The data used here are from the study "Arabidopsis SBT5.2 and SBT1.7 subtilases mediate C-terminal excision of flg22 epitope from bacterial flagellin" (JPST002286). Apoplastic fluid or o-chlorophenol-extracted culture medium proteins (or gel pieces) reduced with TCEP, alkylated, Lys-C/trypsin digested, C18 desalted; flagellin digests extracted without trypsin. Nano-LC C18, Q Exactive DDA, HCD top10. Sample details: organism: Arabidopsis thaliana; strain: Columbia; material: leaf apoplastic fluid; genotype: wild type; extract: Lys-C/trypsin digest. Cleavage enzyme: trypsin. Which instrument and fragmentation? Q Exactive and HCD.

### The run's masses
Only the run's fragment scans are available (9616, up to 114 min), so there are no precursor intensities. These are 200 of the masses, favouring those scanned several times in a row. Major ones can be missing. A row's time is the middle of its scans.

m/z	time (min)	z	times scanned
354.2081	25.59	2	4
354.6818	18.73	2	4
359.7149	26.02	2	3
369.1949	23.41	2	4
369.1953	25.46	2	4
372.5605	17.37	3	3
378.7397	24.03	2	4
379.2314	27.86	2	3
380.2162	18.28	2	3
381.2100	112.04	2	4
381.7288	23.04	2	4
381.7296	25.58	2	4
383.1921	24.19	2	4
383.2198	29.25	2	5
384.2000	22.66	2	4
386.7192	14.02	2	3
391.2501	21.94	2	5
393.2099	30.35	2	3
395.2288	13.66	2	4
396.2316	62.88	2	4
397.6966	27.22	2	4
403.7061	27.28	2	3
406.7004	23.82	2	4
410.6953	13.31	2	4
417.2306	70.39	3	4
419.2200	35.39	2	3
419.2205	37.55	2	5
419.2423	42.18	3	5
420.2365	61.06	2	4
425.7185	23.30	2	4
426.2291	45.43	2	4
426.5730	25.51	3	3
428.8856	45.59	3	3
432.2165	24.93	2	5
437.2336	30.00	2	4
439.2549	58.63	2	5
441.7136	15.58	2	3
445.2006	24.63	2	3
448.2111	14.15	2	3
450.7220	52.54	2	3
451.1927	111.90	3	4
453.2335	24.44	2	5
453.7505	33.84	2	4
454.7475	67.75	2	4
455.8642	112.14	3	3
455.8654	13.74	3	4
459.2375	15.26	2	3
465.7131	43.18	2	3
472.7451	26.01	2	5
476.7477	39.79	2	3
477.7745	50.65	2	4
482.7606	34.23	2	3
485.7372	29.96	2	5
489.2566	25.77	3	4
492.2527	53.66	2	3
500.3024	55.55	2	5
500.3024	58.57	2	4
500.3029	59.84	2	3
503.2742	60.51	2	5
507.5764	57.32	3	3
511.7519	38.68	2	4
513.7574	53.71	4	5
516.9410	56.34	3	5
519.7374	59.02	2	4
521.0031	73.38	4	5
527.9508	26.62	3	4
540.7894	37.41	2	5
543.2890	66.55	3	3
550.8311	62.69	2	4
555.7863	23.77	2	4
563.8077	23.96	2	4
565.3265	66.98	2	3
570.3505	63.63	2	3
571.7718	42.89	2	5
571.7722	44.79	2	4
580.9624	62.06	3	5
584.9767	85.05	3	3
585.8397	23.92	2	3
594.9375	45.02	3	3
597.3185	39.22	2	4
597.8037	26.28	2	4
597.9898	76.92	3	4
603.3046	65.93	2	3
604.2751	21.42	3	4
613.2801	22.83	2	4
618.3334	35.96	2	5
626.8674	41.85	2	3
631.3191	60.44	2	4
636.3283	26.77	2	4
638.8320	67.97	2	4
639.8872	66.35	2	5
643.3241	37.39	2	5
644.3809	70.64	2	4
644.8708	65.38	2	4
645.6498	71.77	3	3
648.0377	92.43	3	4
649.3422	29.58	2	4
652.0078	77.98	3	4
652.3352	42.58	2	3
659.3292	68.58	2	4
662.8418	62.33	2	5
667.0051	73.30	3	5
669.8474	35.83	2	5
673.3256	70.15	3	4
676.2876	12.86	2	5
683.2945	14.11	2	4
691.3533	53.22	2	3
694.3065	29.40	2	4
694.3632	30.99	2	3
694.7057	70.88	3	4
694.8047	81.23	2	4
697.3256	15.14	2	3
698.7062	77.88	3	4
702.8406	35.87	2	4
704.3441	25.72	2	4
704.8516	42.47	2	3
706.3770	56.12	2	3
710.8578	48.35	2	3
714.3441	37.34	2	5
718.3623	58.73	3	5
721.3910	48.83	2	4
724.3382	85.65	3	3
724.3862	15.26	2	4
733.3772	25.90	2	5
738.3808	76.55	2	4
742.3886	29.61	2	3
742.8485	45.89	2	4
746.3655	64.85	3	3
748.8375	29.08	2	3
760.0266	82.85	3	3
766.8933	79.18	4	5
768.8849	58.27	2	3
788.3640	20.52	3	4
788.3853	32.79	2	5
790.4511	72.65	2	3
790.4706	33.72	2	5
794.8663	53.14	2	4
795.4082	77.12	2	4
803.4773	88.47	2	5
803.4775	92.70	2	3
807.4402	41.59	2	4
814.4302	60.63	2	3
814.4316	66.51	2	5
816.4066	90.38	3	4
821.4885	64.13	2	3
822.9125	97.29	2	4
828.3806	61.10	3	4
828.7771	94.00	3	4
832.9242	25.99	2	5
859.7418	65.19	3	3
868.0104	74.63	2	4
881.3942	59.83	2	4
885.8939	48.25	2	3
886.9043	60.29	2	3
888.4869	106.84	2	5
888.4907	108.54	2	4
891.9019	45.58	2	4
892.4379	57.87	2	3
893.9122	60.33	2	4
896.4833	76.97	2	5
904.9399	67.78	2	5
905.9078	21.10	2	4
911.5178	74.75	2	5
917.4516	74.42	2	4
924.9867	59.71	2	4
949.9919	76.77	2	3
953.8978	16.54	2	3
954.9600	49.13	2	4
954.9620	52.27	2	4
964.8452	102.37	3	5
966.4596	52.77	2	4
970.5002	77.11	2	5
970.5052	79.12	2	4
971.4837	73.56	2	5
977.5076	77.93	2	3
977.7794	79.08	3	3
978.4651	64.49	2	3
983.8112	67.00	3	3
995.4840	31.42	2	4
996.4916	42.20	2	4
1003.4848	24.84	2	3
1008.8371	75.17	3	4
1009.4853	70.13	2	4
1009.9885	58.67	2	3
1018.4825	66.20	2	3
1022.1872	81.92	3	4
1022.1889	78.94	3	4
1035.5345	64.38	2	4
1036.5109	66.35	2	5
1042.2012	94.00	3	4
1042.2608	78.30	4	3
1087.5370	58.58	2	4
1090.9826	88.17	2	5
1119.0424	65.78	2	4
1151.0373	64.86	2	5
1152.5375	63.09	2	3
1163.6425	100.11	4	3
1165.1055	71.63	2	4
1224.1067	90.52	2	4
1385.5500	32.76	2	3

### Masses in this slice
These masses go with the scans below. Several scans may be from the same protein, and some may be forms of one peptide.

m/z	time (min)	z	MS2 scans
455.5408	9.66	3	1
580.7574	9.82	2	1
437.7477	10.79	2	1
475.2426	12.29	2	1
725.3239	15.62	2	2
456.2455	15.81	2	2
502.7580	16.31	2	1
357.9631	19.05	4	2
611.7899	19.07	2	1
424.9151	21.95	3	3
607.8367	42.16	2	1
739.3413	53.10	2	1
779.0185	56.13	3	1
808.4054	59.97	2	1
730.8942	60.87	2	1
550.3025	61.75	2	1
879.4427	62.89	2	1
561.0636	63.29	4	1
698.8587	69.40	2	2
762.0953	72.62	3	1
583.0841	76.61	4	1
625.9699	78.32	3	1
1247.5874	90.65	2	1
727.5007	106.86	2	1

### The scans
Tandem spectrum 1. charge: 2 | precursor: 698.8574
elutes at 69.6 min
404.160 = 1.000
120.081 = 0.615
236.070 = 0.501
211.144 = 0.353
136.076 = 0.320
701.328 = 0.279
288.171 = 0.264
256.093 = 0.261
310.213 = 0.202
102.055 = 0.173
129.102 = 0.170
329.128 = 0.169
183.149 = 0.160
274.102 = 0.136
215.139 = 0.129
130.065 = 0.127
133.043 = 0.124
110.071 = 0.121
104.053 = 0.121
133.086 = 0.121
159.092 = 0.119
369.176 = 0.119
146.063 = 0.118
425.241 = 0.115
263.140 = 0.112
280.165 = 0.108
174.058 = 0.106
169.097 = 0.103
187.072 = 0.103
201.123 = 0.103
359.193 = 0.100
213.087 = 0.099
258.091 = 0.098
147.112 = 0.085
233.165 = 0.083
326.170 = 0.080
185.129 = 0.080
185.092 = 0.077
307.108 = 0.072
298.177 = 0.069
Likeliest peptide: DASLPLVPSIPAC[+57.0215]G (very likely, 90%)
Annotated peaks: imm. C(cam) (133.043), b2 (187.072), y2 (236.070), b3-H2O (256.093), b3 (274.102), int. SLP-H2O (280.165), int. SLP (298.177), y3 (307.108), int. PLV (310.213), int. PAC[+57.0215] (329.128), b4-H2O (369.176), y4 (404.160), y7 (701.328)

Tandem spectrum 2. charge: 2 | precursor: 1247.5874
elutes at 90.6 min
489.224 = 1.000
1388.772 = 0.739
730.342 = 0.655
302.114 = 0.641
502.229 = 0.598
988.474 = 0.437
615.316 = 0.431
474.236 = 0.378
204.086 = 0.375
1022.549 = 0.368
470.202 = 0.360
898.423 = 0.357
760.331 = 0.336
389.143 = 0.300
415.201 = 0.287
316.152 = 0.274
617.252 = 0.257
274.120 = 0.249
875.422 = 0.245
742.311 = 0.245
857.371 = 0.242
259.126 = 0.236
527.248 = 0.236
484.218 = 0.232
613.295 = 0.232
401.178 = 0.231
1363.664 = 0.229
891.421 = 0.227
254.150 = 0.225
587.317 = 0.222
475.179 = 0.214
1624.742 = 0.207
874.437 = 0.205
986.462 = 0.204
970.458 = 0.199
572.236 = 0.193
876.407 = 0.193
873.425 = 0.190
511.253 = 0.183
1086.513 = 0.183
Likeliest peptide: YFSPVYLFDEGSTISWIPC[+57.0215]GR (toss-up, 60%)
Annotated peaks: y4 (489.224), y13-H2O++ (730.342), y7 (875.422), y14 (1624.742)

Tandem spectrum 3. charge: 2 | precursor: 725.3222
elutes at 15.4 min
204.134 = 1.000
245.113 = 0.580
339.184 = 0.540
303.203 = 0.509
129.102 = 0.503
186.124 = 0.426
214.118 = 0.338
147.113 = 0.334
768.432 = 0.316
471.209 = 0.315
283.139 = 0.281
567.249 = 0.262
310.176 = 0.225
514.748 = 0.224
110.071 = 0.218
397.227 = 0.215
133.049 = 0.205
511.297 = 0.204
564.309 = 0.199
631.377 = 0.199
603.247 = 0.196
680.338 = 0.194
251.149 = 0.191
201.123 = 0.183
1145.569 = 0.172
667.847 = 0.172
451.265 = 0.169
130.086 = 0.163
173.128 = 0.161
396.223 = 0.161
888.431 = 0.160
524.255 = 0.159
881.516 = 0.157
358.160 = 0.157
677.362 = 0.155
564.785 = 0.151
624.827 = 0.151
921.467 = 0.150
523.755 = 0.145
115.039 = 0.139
Likeliest peptide: none found
Part of the spectrum fits: LSGGDHIHAGTVVGK (2+, m/z 724.38): y1 (147.113), b2 (201.123), y2 (204.134), y3 (303.203), b6 (567.249), y7 (631.377), b7 (680.338), y8 (768.432), y9 (881.516), b9 (888.431), b12 (1145.569)

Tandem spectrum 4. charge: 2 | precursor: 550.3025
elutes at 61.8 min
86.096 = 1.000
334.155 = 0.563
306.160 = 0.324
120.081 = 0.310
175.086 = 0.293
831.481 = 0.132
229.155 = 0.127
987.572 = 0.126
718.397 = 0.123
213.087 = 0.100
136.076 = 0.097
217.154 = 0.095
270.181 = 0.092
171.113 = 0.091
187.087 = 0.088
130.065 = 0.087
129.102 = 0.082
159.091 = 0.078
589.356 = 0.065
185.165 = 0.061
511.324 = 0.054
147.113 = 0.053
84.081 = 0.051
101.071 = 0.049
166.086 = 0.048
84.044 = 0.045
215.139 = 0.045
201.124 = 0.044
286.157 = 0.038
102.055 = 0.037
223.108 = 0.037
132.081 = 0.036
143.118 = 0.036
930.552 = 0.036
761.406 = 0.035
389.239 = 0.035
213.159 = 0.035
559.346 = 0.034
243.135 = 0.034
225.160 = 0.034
Likeliest peptide: none found
Part of the spectrum fits: IGVIESLLEK (2+, m/z 550.83): y1 (147.113), b2 (171.113), b3 (270.181), y3 (389.239), y5 (589.356), y6 (718.397), y7 (831.481), y8 (930.552), y9 (987.572)

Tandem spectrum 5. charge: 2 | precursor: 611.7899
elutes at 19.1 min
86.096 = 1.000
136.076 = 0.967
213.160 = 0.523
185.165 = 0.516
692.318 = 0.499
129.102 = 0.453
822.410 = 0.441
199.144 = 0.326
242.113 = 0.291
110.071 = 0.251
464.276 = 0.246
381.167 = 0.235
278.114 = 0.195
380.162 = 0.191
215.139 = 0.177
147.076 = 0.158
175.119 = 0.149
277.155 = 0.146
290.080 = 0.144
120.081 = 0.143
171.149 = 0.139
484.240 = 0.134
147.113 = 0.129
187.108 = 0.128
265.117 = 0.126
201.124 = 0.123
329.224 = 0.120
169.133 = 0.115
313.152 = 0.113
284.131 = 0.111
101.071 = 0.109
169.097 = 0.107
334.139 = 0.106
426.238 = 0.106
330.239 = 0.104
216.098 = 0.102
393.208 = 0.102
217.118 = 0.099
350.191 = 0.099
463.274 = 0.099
Likeliest peptide: EC[+57.0215]LKPPYC[+57.0215]R (very likely, 90%)
Annotated peaks: imm. L/I (86.096), imm. Y (136.076), y1 (175.119), b2 (290.080), y5 (692.318)

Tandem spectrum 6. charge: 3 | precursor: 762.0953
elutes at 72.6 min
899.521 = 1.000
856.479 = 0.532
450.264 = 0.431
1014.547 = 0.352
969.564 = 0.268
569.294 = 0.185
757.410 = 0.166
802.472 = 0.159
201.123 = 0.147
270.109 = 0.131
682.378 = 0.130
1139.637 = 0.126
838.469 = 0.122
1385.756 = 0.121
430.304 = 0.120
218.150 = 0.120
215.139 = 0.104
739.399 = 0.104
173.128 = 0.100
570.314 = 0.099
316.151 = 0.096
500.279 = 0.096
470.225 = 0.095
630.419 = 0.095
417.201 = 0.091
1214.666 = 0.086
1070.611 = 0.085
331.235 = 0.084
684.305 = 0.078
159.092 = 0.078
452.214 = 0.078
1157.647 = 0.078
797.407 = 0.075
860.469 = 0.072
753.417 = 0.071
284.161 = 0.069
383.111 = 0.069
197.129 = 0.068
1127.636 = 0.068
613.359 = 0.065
Likeliest peptide: KLEELGSVLTSLDPGDSIVIAK (near certain, 99%)
Annotated peaks: int. LT-H2O (197.129), y2-NH3 (201.123), int. LT (215.139), y2 (218.150), int. DPG (270.109), int. SLD (316.151), y3 (331.235), int. TSLD (417.201), y4 (430.304), y9++ (450.264), int. PGDSI (470.225), b4 (500.279), int. PGDSIV (569.294), b11-H2O++ (570.314), b5 (613.359), y6 (630.419), b7-H2O (739.399), b7 (757.410), y8 (802.472), b8-H2O (838.469), b8 (856.479), y9 (899.521), b9 (969.564), y10 (1014.547), b10 (1070.611), y11 (1127.636), b11-H2O (1139.637), b11 (1157.647), y12 (1214.666), b13 (1385.756)

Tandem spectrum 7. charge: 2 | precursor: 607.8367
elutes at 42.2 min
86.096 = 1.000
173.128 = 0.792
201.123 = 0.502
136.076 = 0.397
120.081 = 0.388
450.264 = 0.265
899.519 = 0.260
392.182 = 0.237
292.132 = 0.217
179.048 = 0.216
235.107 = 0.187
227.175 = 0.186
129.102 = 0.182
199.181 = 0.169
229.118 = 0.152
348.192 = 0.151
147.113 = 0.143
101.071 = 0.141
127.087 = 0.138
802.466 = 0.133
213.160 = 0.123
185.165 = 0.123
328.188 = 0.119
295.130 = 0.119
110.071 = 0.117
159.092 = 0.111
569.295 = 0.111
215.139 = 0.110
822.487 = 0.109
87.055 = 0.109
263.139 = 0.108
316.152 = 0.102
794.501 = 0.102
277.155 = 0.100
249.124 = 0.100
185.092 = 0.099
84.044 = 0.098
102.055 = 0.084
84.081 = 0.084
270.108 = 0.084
Relative to scan 6, this peptide measures about 1069.61 Da lighter. The peaks in common include scan 6's y8, y9 and y9++. Shifted by that mass: scan 6's b13 to 316.152 (b3 here).
Likeliest peptide: SLDPGDSIVIAK (toss-up, 60%)
Annotated peaks: imm. K-NH3 (84.081), imm. L/I (86.096), y1-H2O (129.102), y1 (147.113), a2 (173.128), int. IV-CO (185.165), b2 (201.123), int. IV (213.160), int. LD (229.118), int. DPG (270.108), b3 (316.152), y9++ (450.264), int. PGDSIV (569.295), y8 (802.466), y9 (899.519)

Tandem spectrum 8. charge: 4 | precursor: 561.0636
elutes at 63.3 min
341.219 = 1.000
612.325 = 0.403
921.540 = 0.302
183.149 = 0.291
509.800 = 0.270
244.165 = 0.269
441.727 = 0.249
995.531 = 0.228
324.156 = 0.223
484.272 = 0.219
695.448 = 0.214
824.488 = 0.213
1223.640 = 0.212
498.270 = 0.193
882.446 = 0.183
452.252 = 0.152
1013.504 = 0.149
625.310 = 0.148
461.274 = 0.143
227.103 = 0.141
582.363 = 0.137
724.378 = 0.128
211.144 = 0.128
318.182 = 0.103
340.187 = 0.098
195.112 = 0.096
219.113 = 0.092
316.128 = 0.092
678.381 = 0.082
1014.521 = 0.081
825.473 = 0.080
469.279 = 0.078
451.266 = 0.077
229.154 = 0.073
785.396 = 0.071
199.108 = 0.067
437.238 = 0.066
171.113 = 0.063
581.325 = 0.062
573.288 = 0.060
Likeliest peptide: PIYNHVTGLLDPPELIQPPK (near certain, 99%)
Annotated peaks: y3++ (171.113), a2 (183.149), int. PP (195.112), int. PE-CO (199.108), b2 (211.144), int. PE (227.103), y2 (244.165), int. PPE (324.156), int. PEL (340.187), y3 (341.219), int. PPEL (437.238), b8++ (441.727), y4-H2O (451.266), y4-NH3 (452.252), y8++ (461.274), y4 (469.279), b9++ (498.270), y9++ (509.800), int. PELIQ (581.325), y5 (582.363), b11++ (612.325), b5 (625.310), int. PPELIQ (678.381), y6 (695.448), b6 (724.378), y7 (824.488), b8 (882.446), y8 (921.540), b9 (995.531), b11 (1223.640)

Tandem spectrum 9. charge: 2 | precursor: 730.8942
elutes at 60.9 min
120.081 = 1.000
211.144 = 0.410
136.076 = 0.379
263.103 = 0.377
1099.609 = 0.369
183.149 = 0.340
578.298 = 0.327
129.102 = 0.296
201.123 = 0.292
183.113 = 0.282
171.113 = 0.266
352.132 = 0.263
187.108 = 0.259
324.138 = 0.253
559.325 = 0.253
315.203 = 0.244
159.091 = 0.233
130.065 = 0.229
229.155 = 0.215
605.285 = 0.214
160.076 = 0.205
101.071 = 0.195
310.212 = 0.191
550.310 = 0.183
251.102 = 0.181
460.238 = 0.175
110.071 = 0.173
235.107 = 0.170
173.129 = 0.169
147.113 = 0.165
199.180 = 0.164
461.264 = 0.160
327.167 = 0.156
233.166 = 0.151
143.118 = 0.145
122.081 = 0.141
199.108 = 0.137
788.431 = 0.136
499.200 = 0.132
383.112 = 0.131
Likeliest peptide: FDVPTLTQPFPAK (near certain, 99%)
Annotated peaks: imm. Q (101.071), imm. F (120.081), y1-H2O (129.102), y1 (147.113), y2-NH3 (201.123), a2 (235.107), b2 (263.103), y3 (315.203), int. TQP (327.167), y10++ (550.310), y5 (559.325), y7 (788.431), y10 (1099.609)

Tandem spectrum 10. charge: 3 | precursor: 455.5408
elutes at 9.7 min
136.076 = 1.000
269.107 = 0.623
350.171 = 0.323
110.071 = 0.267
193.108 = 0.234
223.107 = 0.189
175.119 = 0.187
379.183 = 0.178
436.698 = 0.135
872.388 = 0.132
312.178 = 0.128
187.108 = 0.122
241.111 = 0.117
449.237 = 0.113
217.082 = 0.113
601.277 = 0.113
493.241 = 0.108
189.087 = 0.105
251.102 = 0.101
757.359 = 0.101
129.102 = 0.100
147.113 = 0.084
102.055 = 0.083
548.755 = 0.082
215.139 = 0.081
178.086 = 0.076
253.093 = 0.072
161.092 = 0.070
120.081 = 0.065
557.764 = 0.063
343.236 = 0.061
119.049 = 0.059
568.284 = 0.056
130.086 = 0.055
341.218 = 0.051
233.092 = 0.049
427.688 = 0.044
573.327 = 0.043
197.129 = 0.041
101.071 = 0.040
Likeliest peptide: YSEIDGGGHHHR (near certain, 99%)
Annotated peaks: imm. E (102.055), imm. H (110.071), imm. Y (136.076), y1 (175.119), int. SE-CO (189.087), int. SE (217.082), a2 (223.107), b2-H2O (233.092), b2 (251.102), y2 (312.178), y7++ (379.183), y8-H2O++ (427.688), y8++ (436.698), y3 (449.237), y9++ (493.241), y10-H2O++ (548.755), y10++ (557.764), y4-H2O (568.284), y11++ (601.277), y7 (757.359), y8 (872.388)

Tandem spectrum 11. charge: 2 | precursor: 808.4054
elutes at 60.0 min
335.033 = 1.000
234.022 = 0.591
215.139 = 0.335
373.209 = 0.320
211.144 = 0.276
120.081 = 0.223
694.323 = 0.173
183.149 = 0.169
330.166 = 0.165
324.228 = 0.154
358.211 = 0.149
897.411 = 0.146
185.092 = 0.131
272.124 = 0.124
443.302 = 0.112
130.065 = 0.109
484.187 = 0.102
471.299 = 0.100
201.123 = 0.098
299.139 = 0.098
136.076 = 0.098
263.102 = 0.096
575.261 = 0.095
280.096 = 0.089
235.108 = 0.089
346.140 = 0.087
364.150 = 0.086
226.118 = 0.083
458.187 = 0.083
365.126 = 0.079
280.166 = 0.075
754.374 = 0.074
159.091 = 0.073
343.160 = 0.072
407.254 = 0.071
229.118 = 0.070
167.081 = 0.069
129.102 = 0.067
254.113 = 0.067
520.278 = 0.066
Likeliest peptide: EAAAPAIGDTAQFPSLG (very likely, 90%)
Annotated peaks: imm. F (120.081), b3-H2O (254.113), b3 (272.124), b4 (343.160), y4 (373.209), y5 (520.278)

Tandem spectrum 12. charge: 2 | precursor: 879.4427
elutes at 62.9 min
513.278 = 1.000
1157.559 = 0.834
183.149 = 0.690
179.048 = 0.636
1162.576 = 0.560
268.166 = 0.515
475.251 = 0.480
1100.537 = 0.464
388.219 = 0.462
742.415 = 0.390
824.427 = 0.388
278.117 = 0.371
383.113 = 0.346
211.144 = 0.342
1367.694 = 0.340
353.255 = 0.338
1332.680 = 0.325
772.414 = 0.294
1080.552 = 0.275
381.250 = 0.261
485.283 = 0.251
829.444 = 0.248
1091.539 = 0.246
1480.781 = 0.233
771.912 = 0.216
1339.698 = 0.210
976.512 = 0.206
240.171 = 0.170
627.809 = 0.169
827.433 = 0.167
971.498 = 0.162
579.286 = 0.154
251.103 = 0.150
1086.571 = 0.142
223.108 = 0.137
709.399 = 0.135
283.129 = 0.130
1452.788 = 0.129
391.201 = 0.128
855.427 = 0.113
Likeliest peptide: RGEAVPVDFEGPILVC[+57.0215] (very likely, 90%)
Annotated peaks: y1 (179.048), int. AVP (268.166), y2 (278.117), int. GPIL (381.250), y3 (391.201), a5 (485.283), b5 (513.278), b11++ (579.286), b12++ (627.809), b7 (709.399), b8 (824.427), b9 (971.498), b10 (1100.537), b11 (1157.559), a13 (1339.698), b13 (1367.694), a14 (1452.788), b14 (1480.781)

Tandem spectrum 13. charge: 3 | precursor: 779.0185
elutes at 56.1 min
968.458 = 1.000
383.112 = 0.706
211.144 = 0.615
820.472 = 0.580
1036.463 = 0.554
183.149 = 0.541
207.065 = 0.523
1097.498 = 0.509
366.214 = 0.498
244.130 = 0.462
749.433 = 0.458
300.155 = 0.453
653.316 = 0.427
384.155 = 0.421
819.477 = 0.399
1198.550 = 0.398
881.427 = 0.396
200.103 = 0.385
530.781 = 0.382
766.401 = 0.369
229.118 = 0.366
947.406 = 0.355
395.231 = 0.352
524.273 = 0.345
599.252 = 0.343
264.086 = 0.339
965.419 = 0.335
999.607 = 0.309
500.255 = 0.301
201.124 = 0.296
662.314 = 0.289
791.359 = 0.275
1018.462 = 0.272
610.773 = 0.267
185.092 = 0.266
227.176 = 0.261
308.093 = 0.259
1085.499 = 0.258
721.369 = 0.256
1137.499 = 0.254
Likeliest peptide: KGDFVDESSATTESDIEETFK (toss-up, 50%); KGDFVDESSATTESDLEETFK (toss-up, 50%)
Annotated peaks (best match): y3 (395.231), y4 (524.273), b12-H2O++ (610.773), y5 (653.316), b6 (662.314), y6 (766.401), b7 (791.359), y7 (881.427), b9-H2O (947.406), b9 (965.419), y8 (968.458), b10 (1036.463), y9 (1097.498), b11 (1137.499), y10 (1198.550)

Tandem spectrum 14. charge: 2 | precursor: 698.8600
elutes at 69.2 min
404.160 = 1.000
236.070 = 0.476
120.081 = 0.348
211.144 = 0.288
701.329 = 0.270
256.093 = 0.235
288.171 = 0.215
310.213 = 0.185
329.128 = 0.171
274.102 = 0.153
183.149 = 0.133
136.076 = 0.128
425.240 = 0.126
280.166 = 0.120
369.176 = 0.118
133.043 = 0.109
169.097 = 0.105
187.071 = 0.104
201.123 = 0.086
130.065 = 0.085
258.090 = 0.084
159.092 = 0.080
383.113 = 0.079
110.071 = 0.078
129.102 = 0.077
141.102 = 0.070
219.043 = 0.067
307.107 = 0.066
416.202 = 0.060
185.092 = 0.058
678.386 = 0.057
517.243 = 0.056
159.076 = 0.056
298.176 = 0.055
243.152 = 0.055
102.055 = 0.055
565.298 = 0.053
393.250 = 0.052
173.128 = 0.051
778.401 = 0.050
Same precursor as scan 1 and at about the same time. Recurring here: scan 1's b2, b3, y2, y3, y4 and y7.
Likeliest peptide: DASLPLVPSIPAC[+57.0215]G (near certain, 99%)
Annotated peaks: imm. C(cam) (133.043), int. PA-CO (141.102), a2 (159.076), int. PA (169.097), int. SL-CO (173.128), int. LP-CO (183.149), int. PS (185.092), b2 (187.071), int. SL (201.123), int. LP (211.144), y2 (236.070), b3-H2O (256.093), b3 (274.102), int. SLP-H2O (280.166), int. SLP (298.176), y3 (307.107), int. PLV (310.213), int. PAC[+57.0215] (329.128), b4-H2O (369.176), y4 (404.160), y5 (517.243), b7-H2O (678.386), y7 (701.329)

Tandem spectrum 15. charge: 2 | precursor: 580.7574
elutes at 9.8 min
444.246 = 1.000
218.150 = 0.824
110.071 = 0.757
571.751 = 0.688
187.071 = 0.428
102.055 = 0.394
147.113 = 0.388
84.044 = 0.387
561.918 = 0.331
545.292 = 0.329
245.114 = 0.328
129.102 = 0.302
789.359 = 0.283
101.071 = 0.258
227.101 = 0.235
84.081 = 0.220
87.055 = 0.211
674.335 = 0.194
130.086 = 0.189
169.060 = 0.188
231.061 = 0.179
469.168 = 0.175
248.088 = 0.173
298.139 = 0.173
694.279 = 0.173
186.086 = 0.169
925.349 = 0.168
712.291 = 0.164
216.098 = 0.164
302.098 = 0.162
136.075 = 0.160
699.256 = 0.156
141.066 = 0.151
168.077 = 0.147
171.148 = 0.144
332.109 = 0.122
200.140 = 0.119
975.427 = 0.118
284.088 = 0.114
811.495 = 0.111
Likeliest peptide: QGGEDETPEAK (near certain, 99%)
Annotated peaks: imm. E-H2O (84.044), imm. K-NH3 (84.081), a1 (101.071), imm. E (102.055), y1-H2O (129.102), y1-NH3 (130.086), y1 (147.113), b2-H2O (168.077), b2-NH3 (169.060), b2 (186.086), int. GE (187.071), y2-H2O (200.140), y2 (218.150), int. PE (227.101), int. GED-H2O (284.088), int. PEA (298.139), int. GED (302.098), y4 (444.246), b5-H2O (469.168), y5 (545.292), parent-H2O++ (571.751), y6 (674.335), b7-H2O (699.256), y7 (789.359), b9-H2O (925.349), y9 (975.427)

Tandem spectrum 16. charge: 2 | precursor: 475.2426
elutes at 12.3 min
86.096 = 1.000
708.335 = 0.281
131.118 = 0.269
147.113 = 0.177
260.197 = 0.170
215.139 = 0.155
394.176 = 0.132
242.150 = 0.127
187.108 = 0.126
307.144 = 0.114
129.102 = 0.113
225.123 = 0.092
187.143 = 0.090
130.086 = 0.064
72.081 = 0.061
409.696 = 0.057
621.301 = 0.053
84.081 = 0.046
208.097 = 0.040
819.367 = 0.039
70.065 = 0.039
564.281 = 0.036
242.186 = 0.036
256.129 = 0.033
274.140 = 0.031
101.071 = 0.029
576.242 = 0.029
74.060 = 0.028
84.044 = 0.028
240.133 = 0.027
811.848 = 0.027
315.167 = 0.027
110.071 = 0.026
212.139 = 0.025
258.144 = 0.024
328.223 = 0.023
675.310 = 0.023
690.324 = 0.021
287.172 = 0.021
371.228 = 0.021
Likeliest peptide: LQSGGLSC[+57.0215]K (near certain, 99%)
Annotated peaks: imm. Q-NH3 (84.044), imm. K-NH3 (84.081), imm. L/I (86.096), imm. Q (101.071), y1-H2O (129.102), y1-NH3 (130.086), y1 (147.113), b2-NH3 (225.123), int. GLS-H2O (240.133), b2 (242.150), int. GLS (258.144), y2 (307.144), int. SGGL (315.167), y3 (394.176), y8-H2O++ (409.696), y5 (564.281), y6 (621.301), y7-H2O (690.324), y7 (708.335), y8-NH3 (819.367)

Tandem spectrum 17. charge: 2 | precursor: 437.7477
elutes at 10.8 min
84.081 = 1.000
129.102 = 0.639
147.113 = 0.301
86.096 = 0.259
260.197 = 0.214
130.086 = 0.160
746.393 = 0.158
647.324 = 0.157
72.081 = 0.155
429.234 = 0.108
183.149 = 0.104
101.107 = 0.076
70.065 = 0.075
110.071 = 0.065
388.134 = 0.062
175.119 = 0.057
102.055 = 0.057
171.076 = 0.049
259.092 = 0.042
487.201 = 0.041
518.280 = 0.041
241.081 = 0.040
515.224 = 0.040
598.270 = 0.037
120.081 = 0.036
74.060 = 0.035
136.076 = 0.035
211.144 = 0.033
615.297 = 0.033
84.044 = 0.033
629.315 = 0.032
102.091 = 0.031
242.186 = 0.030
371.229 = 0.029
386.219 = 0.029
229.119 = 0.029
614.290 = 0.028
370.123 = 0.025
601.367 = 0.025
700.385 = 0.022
Likeliest peptide: KVEEELK (likely, 70%); VKEEEIK (long shot, 25%)
Annotated peaks (best match): imm. V (72.081), imm. E-H2O (84.044), imm. K-NH3 (84.081), imm. L/I (86.096), a1 (101.107), imm. E (102.055), y1-H2O (129.102), y1-NH3 (130.086), y1 (147.113), b2-NH3 (211.144), int. VE (229.119), int. EE-H2O (241.081), y2-H2O (242.186), int. EE (259.092), y2 (260.197), int. EEE-H2O (370.123), y3-H2O (371.229), int. EEE (388.134), parent-NH3++ (429.234), int. VEEE (487.201), y4 (518.280), b5-NH3 (598.270), b5 (615.297), y5-H2O (629.315), y5 (647.324), y6 (746.393)

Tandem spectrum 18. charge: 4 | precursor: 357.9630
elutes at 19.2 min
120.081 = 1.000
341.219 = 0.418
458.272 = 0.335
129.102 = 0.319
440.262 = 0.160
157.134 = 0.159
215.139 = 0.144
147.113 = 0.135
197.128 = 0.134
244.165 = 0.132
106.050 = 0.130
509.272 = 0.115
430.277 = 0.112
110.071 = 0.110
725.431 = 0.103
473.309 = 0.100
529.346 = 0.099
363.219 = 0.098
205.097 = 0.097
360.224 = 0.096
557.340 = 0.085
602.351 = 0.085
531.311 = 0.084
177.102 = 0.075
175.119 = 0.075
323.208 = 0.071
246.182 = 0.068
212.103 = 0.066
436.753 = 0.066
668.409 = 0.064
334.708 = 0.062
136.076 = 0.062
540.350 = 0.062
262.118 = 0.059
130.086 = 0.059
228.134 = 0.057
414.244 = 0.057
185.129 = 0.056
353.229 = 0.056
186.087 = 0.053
Likeliest peptide: RLTSVFGGAAKPPK (near certain, 99%)
Annotated peaks: imm. F (120.081), y1-H2O (129.102), y1-NH3 (130.086), y1 (147.113), int. FG-CO (177.102), int. GGA (186.087), int. LT-H2O (197.128), int. FG (205.097), int. LT (215.139), y2 (244.165), int. FGG (262.118), y3-H2O (323.208), y7++ (334.708), y3 (341.219), b3-H2O (353.229), y8++ (363.219), a4 (430.277), y9++ (436.753), b4-H2O (440.262), b4 (458.272), a5 (529.346), y5 (540.350), b5 (557.340), y7 (668.409), y8 (725.431)

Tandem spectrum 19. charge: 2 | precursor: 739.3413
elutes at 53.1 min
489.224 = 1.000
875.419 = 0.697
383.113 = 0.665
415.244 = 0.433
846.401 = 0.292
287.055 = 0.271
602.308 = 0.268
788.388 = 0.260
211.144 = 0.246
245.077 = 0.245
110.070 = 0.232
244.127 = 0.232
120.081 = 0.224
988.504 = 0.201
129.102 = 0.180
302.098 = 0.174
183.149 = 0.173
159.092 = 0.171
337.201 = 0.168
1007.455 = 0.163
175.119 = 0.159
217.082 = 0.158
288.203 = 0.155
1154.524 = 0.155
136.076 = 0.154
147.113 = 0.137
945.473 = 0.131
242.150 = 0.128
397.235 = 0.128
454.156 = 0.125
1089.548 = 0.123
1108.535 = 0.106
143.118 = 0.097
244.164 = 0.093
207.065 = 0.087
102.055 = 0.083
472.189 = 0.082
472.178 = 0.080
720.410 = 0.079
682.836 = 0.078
Likeliest peptide: DEGSTISWIPC[+57.0215]GR (near certain, 99%)
Annotated peaks: imm. E (102.055), imm. W (159.092), y1 (175.119), int. IP-CO (183.149), int. IP (211.144), a2 (217.082), b2 (245.077), b3 (302.098), y4 (489.224), y5 (602.308), y6 (788.388), y7 (875.419), y8 (988.504), y9 (1089.548)

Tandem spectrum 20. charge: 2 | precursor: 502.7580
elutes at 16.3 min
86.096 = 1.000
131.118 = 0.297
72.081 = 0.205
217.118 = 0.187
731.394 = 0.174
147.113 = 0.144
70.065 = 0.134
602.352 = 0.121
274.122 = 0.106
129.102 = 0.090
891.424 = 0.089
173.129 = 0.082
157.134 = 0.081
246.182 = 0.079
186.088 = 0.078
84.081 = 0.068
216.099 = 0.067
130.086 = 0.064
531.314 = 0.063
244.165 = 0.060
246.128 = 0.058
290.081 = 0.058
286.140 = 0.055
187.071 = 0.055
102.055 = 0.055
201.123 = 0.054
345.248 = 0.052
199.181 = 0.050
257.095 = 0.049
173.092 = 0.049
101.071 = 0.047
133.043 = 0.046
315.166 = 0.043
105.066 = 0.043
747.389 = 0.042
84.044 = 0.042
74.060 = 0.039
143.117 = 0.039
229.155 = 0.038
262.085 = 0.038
Likeliest peptide: LC[+57.0215]EAGEVVK (near certain, 99%)
Annotated peaks: imm. V (72.081), imm. E-H2O (84.044), imm. K-NH3 (84.081), imm. L/I (86.096), imm. E (102.055), y1-H2O (129.102), y1-NH3 (130.086), imm. C(cam) (133.043), y1 (147.113), int. GE (187.071), y2-NH3 (229.155), a2 (246.128), y2 (246.182), int. C[+57.0215]E-CO (262.085), b2 (274.122), int. GEV (286.140), int. C[+57.0215]E (290.081), y3 (345.248), y5 (531.314), y6 (602.352), y7 (731.394), y8 (891.424)

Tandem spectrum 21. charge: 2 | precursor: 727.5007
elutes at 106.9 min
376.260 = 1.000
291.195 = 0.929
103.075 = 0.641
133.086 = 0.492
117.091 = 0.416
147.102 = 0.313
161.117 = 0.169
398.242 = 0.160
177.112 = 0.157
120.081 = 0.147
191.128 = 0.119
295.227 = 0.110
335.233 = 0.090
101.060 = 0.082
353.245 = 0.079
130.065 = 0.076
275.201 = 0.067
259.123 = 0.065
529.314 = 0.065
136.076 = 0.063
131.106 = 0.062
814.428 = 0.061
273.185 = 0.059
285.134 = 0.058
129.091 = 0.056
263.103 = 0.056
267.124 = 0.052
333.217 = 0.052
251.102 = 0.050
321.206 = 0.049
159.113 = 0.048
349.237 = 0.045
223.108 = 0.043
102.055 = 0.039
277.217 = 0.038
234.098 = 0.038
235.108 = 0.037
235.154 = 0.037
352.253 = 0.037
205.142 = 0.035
Likeliest peptide: none found

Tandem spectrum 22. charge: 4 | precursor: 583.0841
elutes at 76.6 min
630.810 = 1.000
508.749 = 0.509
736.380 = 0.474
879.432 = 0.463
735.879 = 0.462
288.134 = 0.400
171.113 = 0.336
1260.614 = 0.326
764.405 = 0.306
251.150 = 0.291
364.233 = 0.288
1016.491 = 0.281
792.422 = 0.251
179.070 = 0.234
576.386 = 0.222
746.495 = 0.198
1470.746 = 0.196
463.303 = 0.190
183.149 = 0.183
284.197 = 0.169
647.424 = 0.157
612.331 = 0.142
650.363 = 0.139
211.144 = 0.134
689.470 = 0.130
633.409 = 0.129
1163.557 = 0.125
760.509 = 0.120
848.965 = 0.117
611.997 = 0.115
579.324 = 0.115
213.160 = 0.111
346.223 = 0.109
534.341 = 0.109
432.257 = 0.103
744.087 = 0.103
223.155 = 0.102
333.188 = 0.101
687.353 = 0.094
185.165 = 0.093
Likeliest peptide: VALVLHLIPLPFHDNAFVASR (near certain, 99%)
Annotated peaks: b2 (171.113), int. IP-CO (183.149), int. LV-CO (185.165), int. IP (211.144), int. LV (213.160), int. LH-CO (223.155), int. LH (251.150), b3 (284.197), y3 (333.188), int. LHL (364.233), y4 (432.257), int. LVLH (463.303), y9++ (508.749), y5 (579.324), y16+++ (611.997), y16+++ 13C (612.331), y11++ (630.810), b6 (633.409), y6 (650.363), y12++ (687.353), y13++ (735.879), y13++ 13C (736.380), y20+++ (744.087), b7 (746.495), y7 (764.405), y14++ (792.422), y15++ (848.965), y8 (879.432), y9 (1016.491), y10 (1163.557), y11 (1260.614), y13 (1470.746)

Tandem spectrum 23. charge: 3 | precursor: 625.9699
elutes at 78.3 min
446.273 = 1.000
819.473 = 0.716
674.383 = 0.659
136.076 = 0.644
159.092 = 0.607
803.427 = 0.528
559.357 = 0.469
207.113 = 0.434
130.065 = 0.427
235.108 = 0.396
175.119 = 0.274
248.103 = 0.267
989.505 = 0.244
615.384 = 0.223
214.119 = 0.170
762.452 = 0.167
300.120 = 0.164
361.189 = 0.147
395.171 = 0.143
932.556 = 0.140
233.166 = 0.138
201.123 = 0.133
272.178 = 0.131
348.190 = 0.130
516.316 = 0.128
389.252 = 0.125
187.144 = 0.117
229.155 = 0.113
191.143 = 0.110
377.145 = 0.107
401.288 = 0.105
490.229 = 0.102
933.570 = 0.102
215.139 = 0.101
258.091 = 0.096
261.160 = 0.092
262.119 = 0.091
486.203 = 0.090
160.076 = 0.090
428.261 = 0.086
Likeliest peptide: AYLFNDYWEDIGTIR (near certain, 99%)
Annotated peaks: imm. Y (136.076), imm. W (159.092), y1 (175.119), int. TI-CO (187.144), a2 (207.113), int. TI (215.139), int. LF-CO (233.166), b2 (235.108), int. LF (261.160), int. FN (262.119), b3 (348.190), int. FND (377.145), y3 (389.252), y4-H2O (428.261), y4 (446.273), int. LFND (490.229), y5 (559.357), y6 (674.383), y7 (803.427), y8 (989.505)
Further peaks fit a co-eluting peptide: ESTLGFVDLLR (2+, m/z 625.34): y3 (401.288), y4 (516.316), y5 (615.384), y6 (762.452), y7 (819.473), y8 (932.556)

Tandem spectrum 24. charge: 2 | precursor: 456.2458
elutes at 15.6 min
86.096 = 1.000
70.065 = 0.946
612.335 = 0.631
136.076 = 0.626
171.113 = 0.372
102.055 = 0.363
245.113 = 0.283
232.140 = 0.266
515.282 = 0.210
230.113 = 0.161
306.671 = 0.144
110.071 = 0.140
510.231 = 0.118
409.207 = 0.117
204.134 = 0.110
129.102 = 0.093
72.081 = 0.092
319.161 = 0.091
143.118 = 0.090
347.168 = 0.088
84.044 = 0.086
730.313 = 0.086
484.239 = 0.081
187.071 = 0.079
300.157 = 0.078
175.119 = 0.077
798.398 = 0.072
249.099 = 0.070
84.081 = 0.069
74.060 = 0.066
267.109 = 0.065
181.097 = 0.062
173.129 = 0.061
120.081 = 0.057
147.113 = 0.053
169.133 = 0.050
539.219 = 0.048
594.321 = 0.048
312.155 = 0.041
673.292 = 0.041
Likeliest peptide: LGEPPVDGK (near certain, 99%)
Annotated peaks: imm. P (70.065), imm. V (72.081), imm. E-H2O (84.044), imm. K-NH3 (84.081), imm. L/I (86.096), imm. E (102.055), y1-H2O (129.102), a2 (143.118), y1 (147.113), b2 (171.113), int. GE (187.071), y2 (204.134), b3 (300.157), y6++ (306.671), int. PVD (312.155), y3 (319.161), int. PPVD (409.207), y5 (515.282), y6-H2O (594.321), y6 (612.335), y8 (798.398)

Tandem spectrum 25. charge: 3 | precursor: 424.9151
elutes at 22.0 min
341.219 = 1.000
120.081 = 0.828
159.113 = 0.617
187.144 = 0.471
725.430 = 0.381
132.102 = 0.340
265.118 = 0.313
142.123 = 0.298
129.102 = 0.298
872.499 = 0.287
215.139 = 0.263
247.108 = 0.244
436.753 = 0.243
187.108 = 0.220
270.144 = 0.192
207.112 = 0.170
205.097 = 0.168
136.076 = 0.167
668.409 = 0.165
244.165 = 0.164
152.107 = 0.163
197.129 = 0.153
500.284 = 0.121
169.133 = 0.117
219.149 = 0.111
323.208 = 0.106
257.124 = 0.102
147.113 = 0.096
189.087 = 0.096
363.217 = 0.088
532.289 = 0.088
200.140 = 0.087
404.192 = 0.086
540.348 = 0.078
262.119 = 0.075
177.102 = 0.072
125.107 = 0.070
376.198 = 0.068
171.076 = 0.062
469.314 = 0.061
Relative to scan 18, the neutral mass is about 156.10 Da lighter. Shared peaks include that scan's y1, y2, y3, y5, y7, y8, y8++ and y9++.
Likeliest peptide: LTSVFGGAAKPPK (near certain, 99%)
Annotated peaks: imm. F (120.081), y1-H2O (129.102), y1 (147.113), int. SV-CO (159.113), int. TS-H2O (171.076), int. FG-CO (177.102), int. SV (187.108), a2 (187.144), int. TS (189.087), b2-H2O (197.129), int. AK (200.140), int. FG (205.097), b2 (215.139), y2 (244.165), int. GGAA (257.124), int. FGG (262.119), y3-H2O (323.208), y3 (341.219), y8++ (363.217), y9++ (436.753), y4 (469.314), y5 (540.348), y7 (668.409), y8 (725.430), y9 (872.499)

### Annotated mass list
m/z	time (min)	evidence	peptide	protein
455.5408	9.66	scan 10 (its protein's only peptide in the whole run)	YSEIDGGGHHHR	hypothetical protein (A0A7G2F9N0) (rests on one peptide)
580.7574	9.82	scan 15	QGGEDETPEAK	RGGC
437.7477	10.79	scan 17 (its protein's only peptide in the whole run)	KVEEELK (uncertain)	PDE334, if the peptide is right (rests on one peptide)
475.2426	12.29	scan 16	LQSGGLSC[+57.0215]K	Uncharacterized protein (A0A5S9UQ30)
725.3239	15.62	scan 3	no label	-
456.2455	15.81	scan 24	LGEPPVDGK	Uncharacterized protein (A0A5S9UQ30)
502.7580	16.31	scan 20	LC[+57.0215]EAGEVVK	F12P19.7
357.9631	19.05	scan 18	RLTSVFGGAAKPPK	At1g32060
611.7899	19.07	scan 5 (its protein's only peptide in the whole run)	EC[+57.0215]LKPPYC[+57.0215]R	Transmembrane protein (A0A5S9WV00) (rests on one peptide)
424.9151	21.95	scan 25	LTSVFGGAAKPPK	At1g32060
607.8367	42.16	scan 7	SLDPGDSIVIAK (uncertain)	PPC1 (or a close relative), if the peptide is right
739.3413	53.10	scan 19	DEGSTISWIPC[+57.0215]GR	At1g32060
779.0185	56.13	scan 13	KGDFVDESSATTESDIEETFK (I or L uncertain)	PPC1 (or a close relative)
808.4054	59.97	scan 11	EAAAPAIGDTAQFPSLG	RGGC
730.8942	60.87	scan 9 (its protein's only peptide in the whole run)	FDVPTLTQPFPAK	UGT71B1 (rests on one peptide)
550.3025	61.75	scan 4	no label	-
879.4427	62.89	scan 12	RGEAVPVDFEGPILVC[+57.0215]	Uncharacterized protein (A0A5S9UQ30)
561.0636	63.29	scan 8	PIYNHVTGLLDPPELIQPPK	At1g32060
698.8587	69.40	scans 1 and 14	DASLPLVPSIPAC[+57.0215]G	F12P19.7
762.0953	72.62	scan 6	KLEELGSVLTSLDPGDSIVIAK	PPC1
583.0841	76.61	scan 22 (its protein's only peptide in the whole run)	VALVLHLIPLPFHDNAFVASR	T20H2.2 (rests on one peptide)
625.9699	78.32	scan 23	AYLFNDYWEDIGTIR	ADG2
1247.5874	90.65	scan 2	YFSPVYLFDEGSTISWIPC[+57.0215]GR (uncertain)	At1g32060, if the peptide is right
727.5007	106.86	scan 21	no label	-

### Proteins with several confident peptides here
- Scans 1, 14 and 20: 2 peptides of F12P19.7 (F12P19.7, Q9SRZ9, Arabidopsis thaliana). These scans cover residues 145-153 and 403-416 of its 416 residues.
- Scans 6 and 13: 2 peptides of Phosphoenolpyruvate carboxylase 1 (PPC1, Q9MAH0, Arabidopsis thaliana). These scans cover residues 75-96 and 124-144 of its 967 residues. 1 of the peptides could also come from a close relative. Scan 7 may belong here too.
- Scans 8, 18, 19 and 25: 4 peptides of Phosphoribulokinase, chloroplastic (At1g32060, P25697, Arabidopsis thaliana). These scans cover residues 69-82, 146-165 and 279-291 of its 395 residues. Scan 2 may belong here too.
- Scans 11 and 15: 2 peptides of RGG repeats nuclear RNA binding protein C (RGGC, Q9LVT8, Arabidopsis thaliana). These scans cover residues 200-210 and 341-357 of its 357 residues.
- Scans 12, 16 and 24: 3 peptides of Uncharacterized protein (C24_LOCUS1658, A0A5S9UQ30, Arabidopsis thaliana). These scans cover residues 82-97, 150-158 and 181-189 of its 648 residues.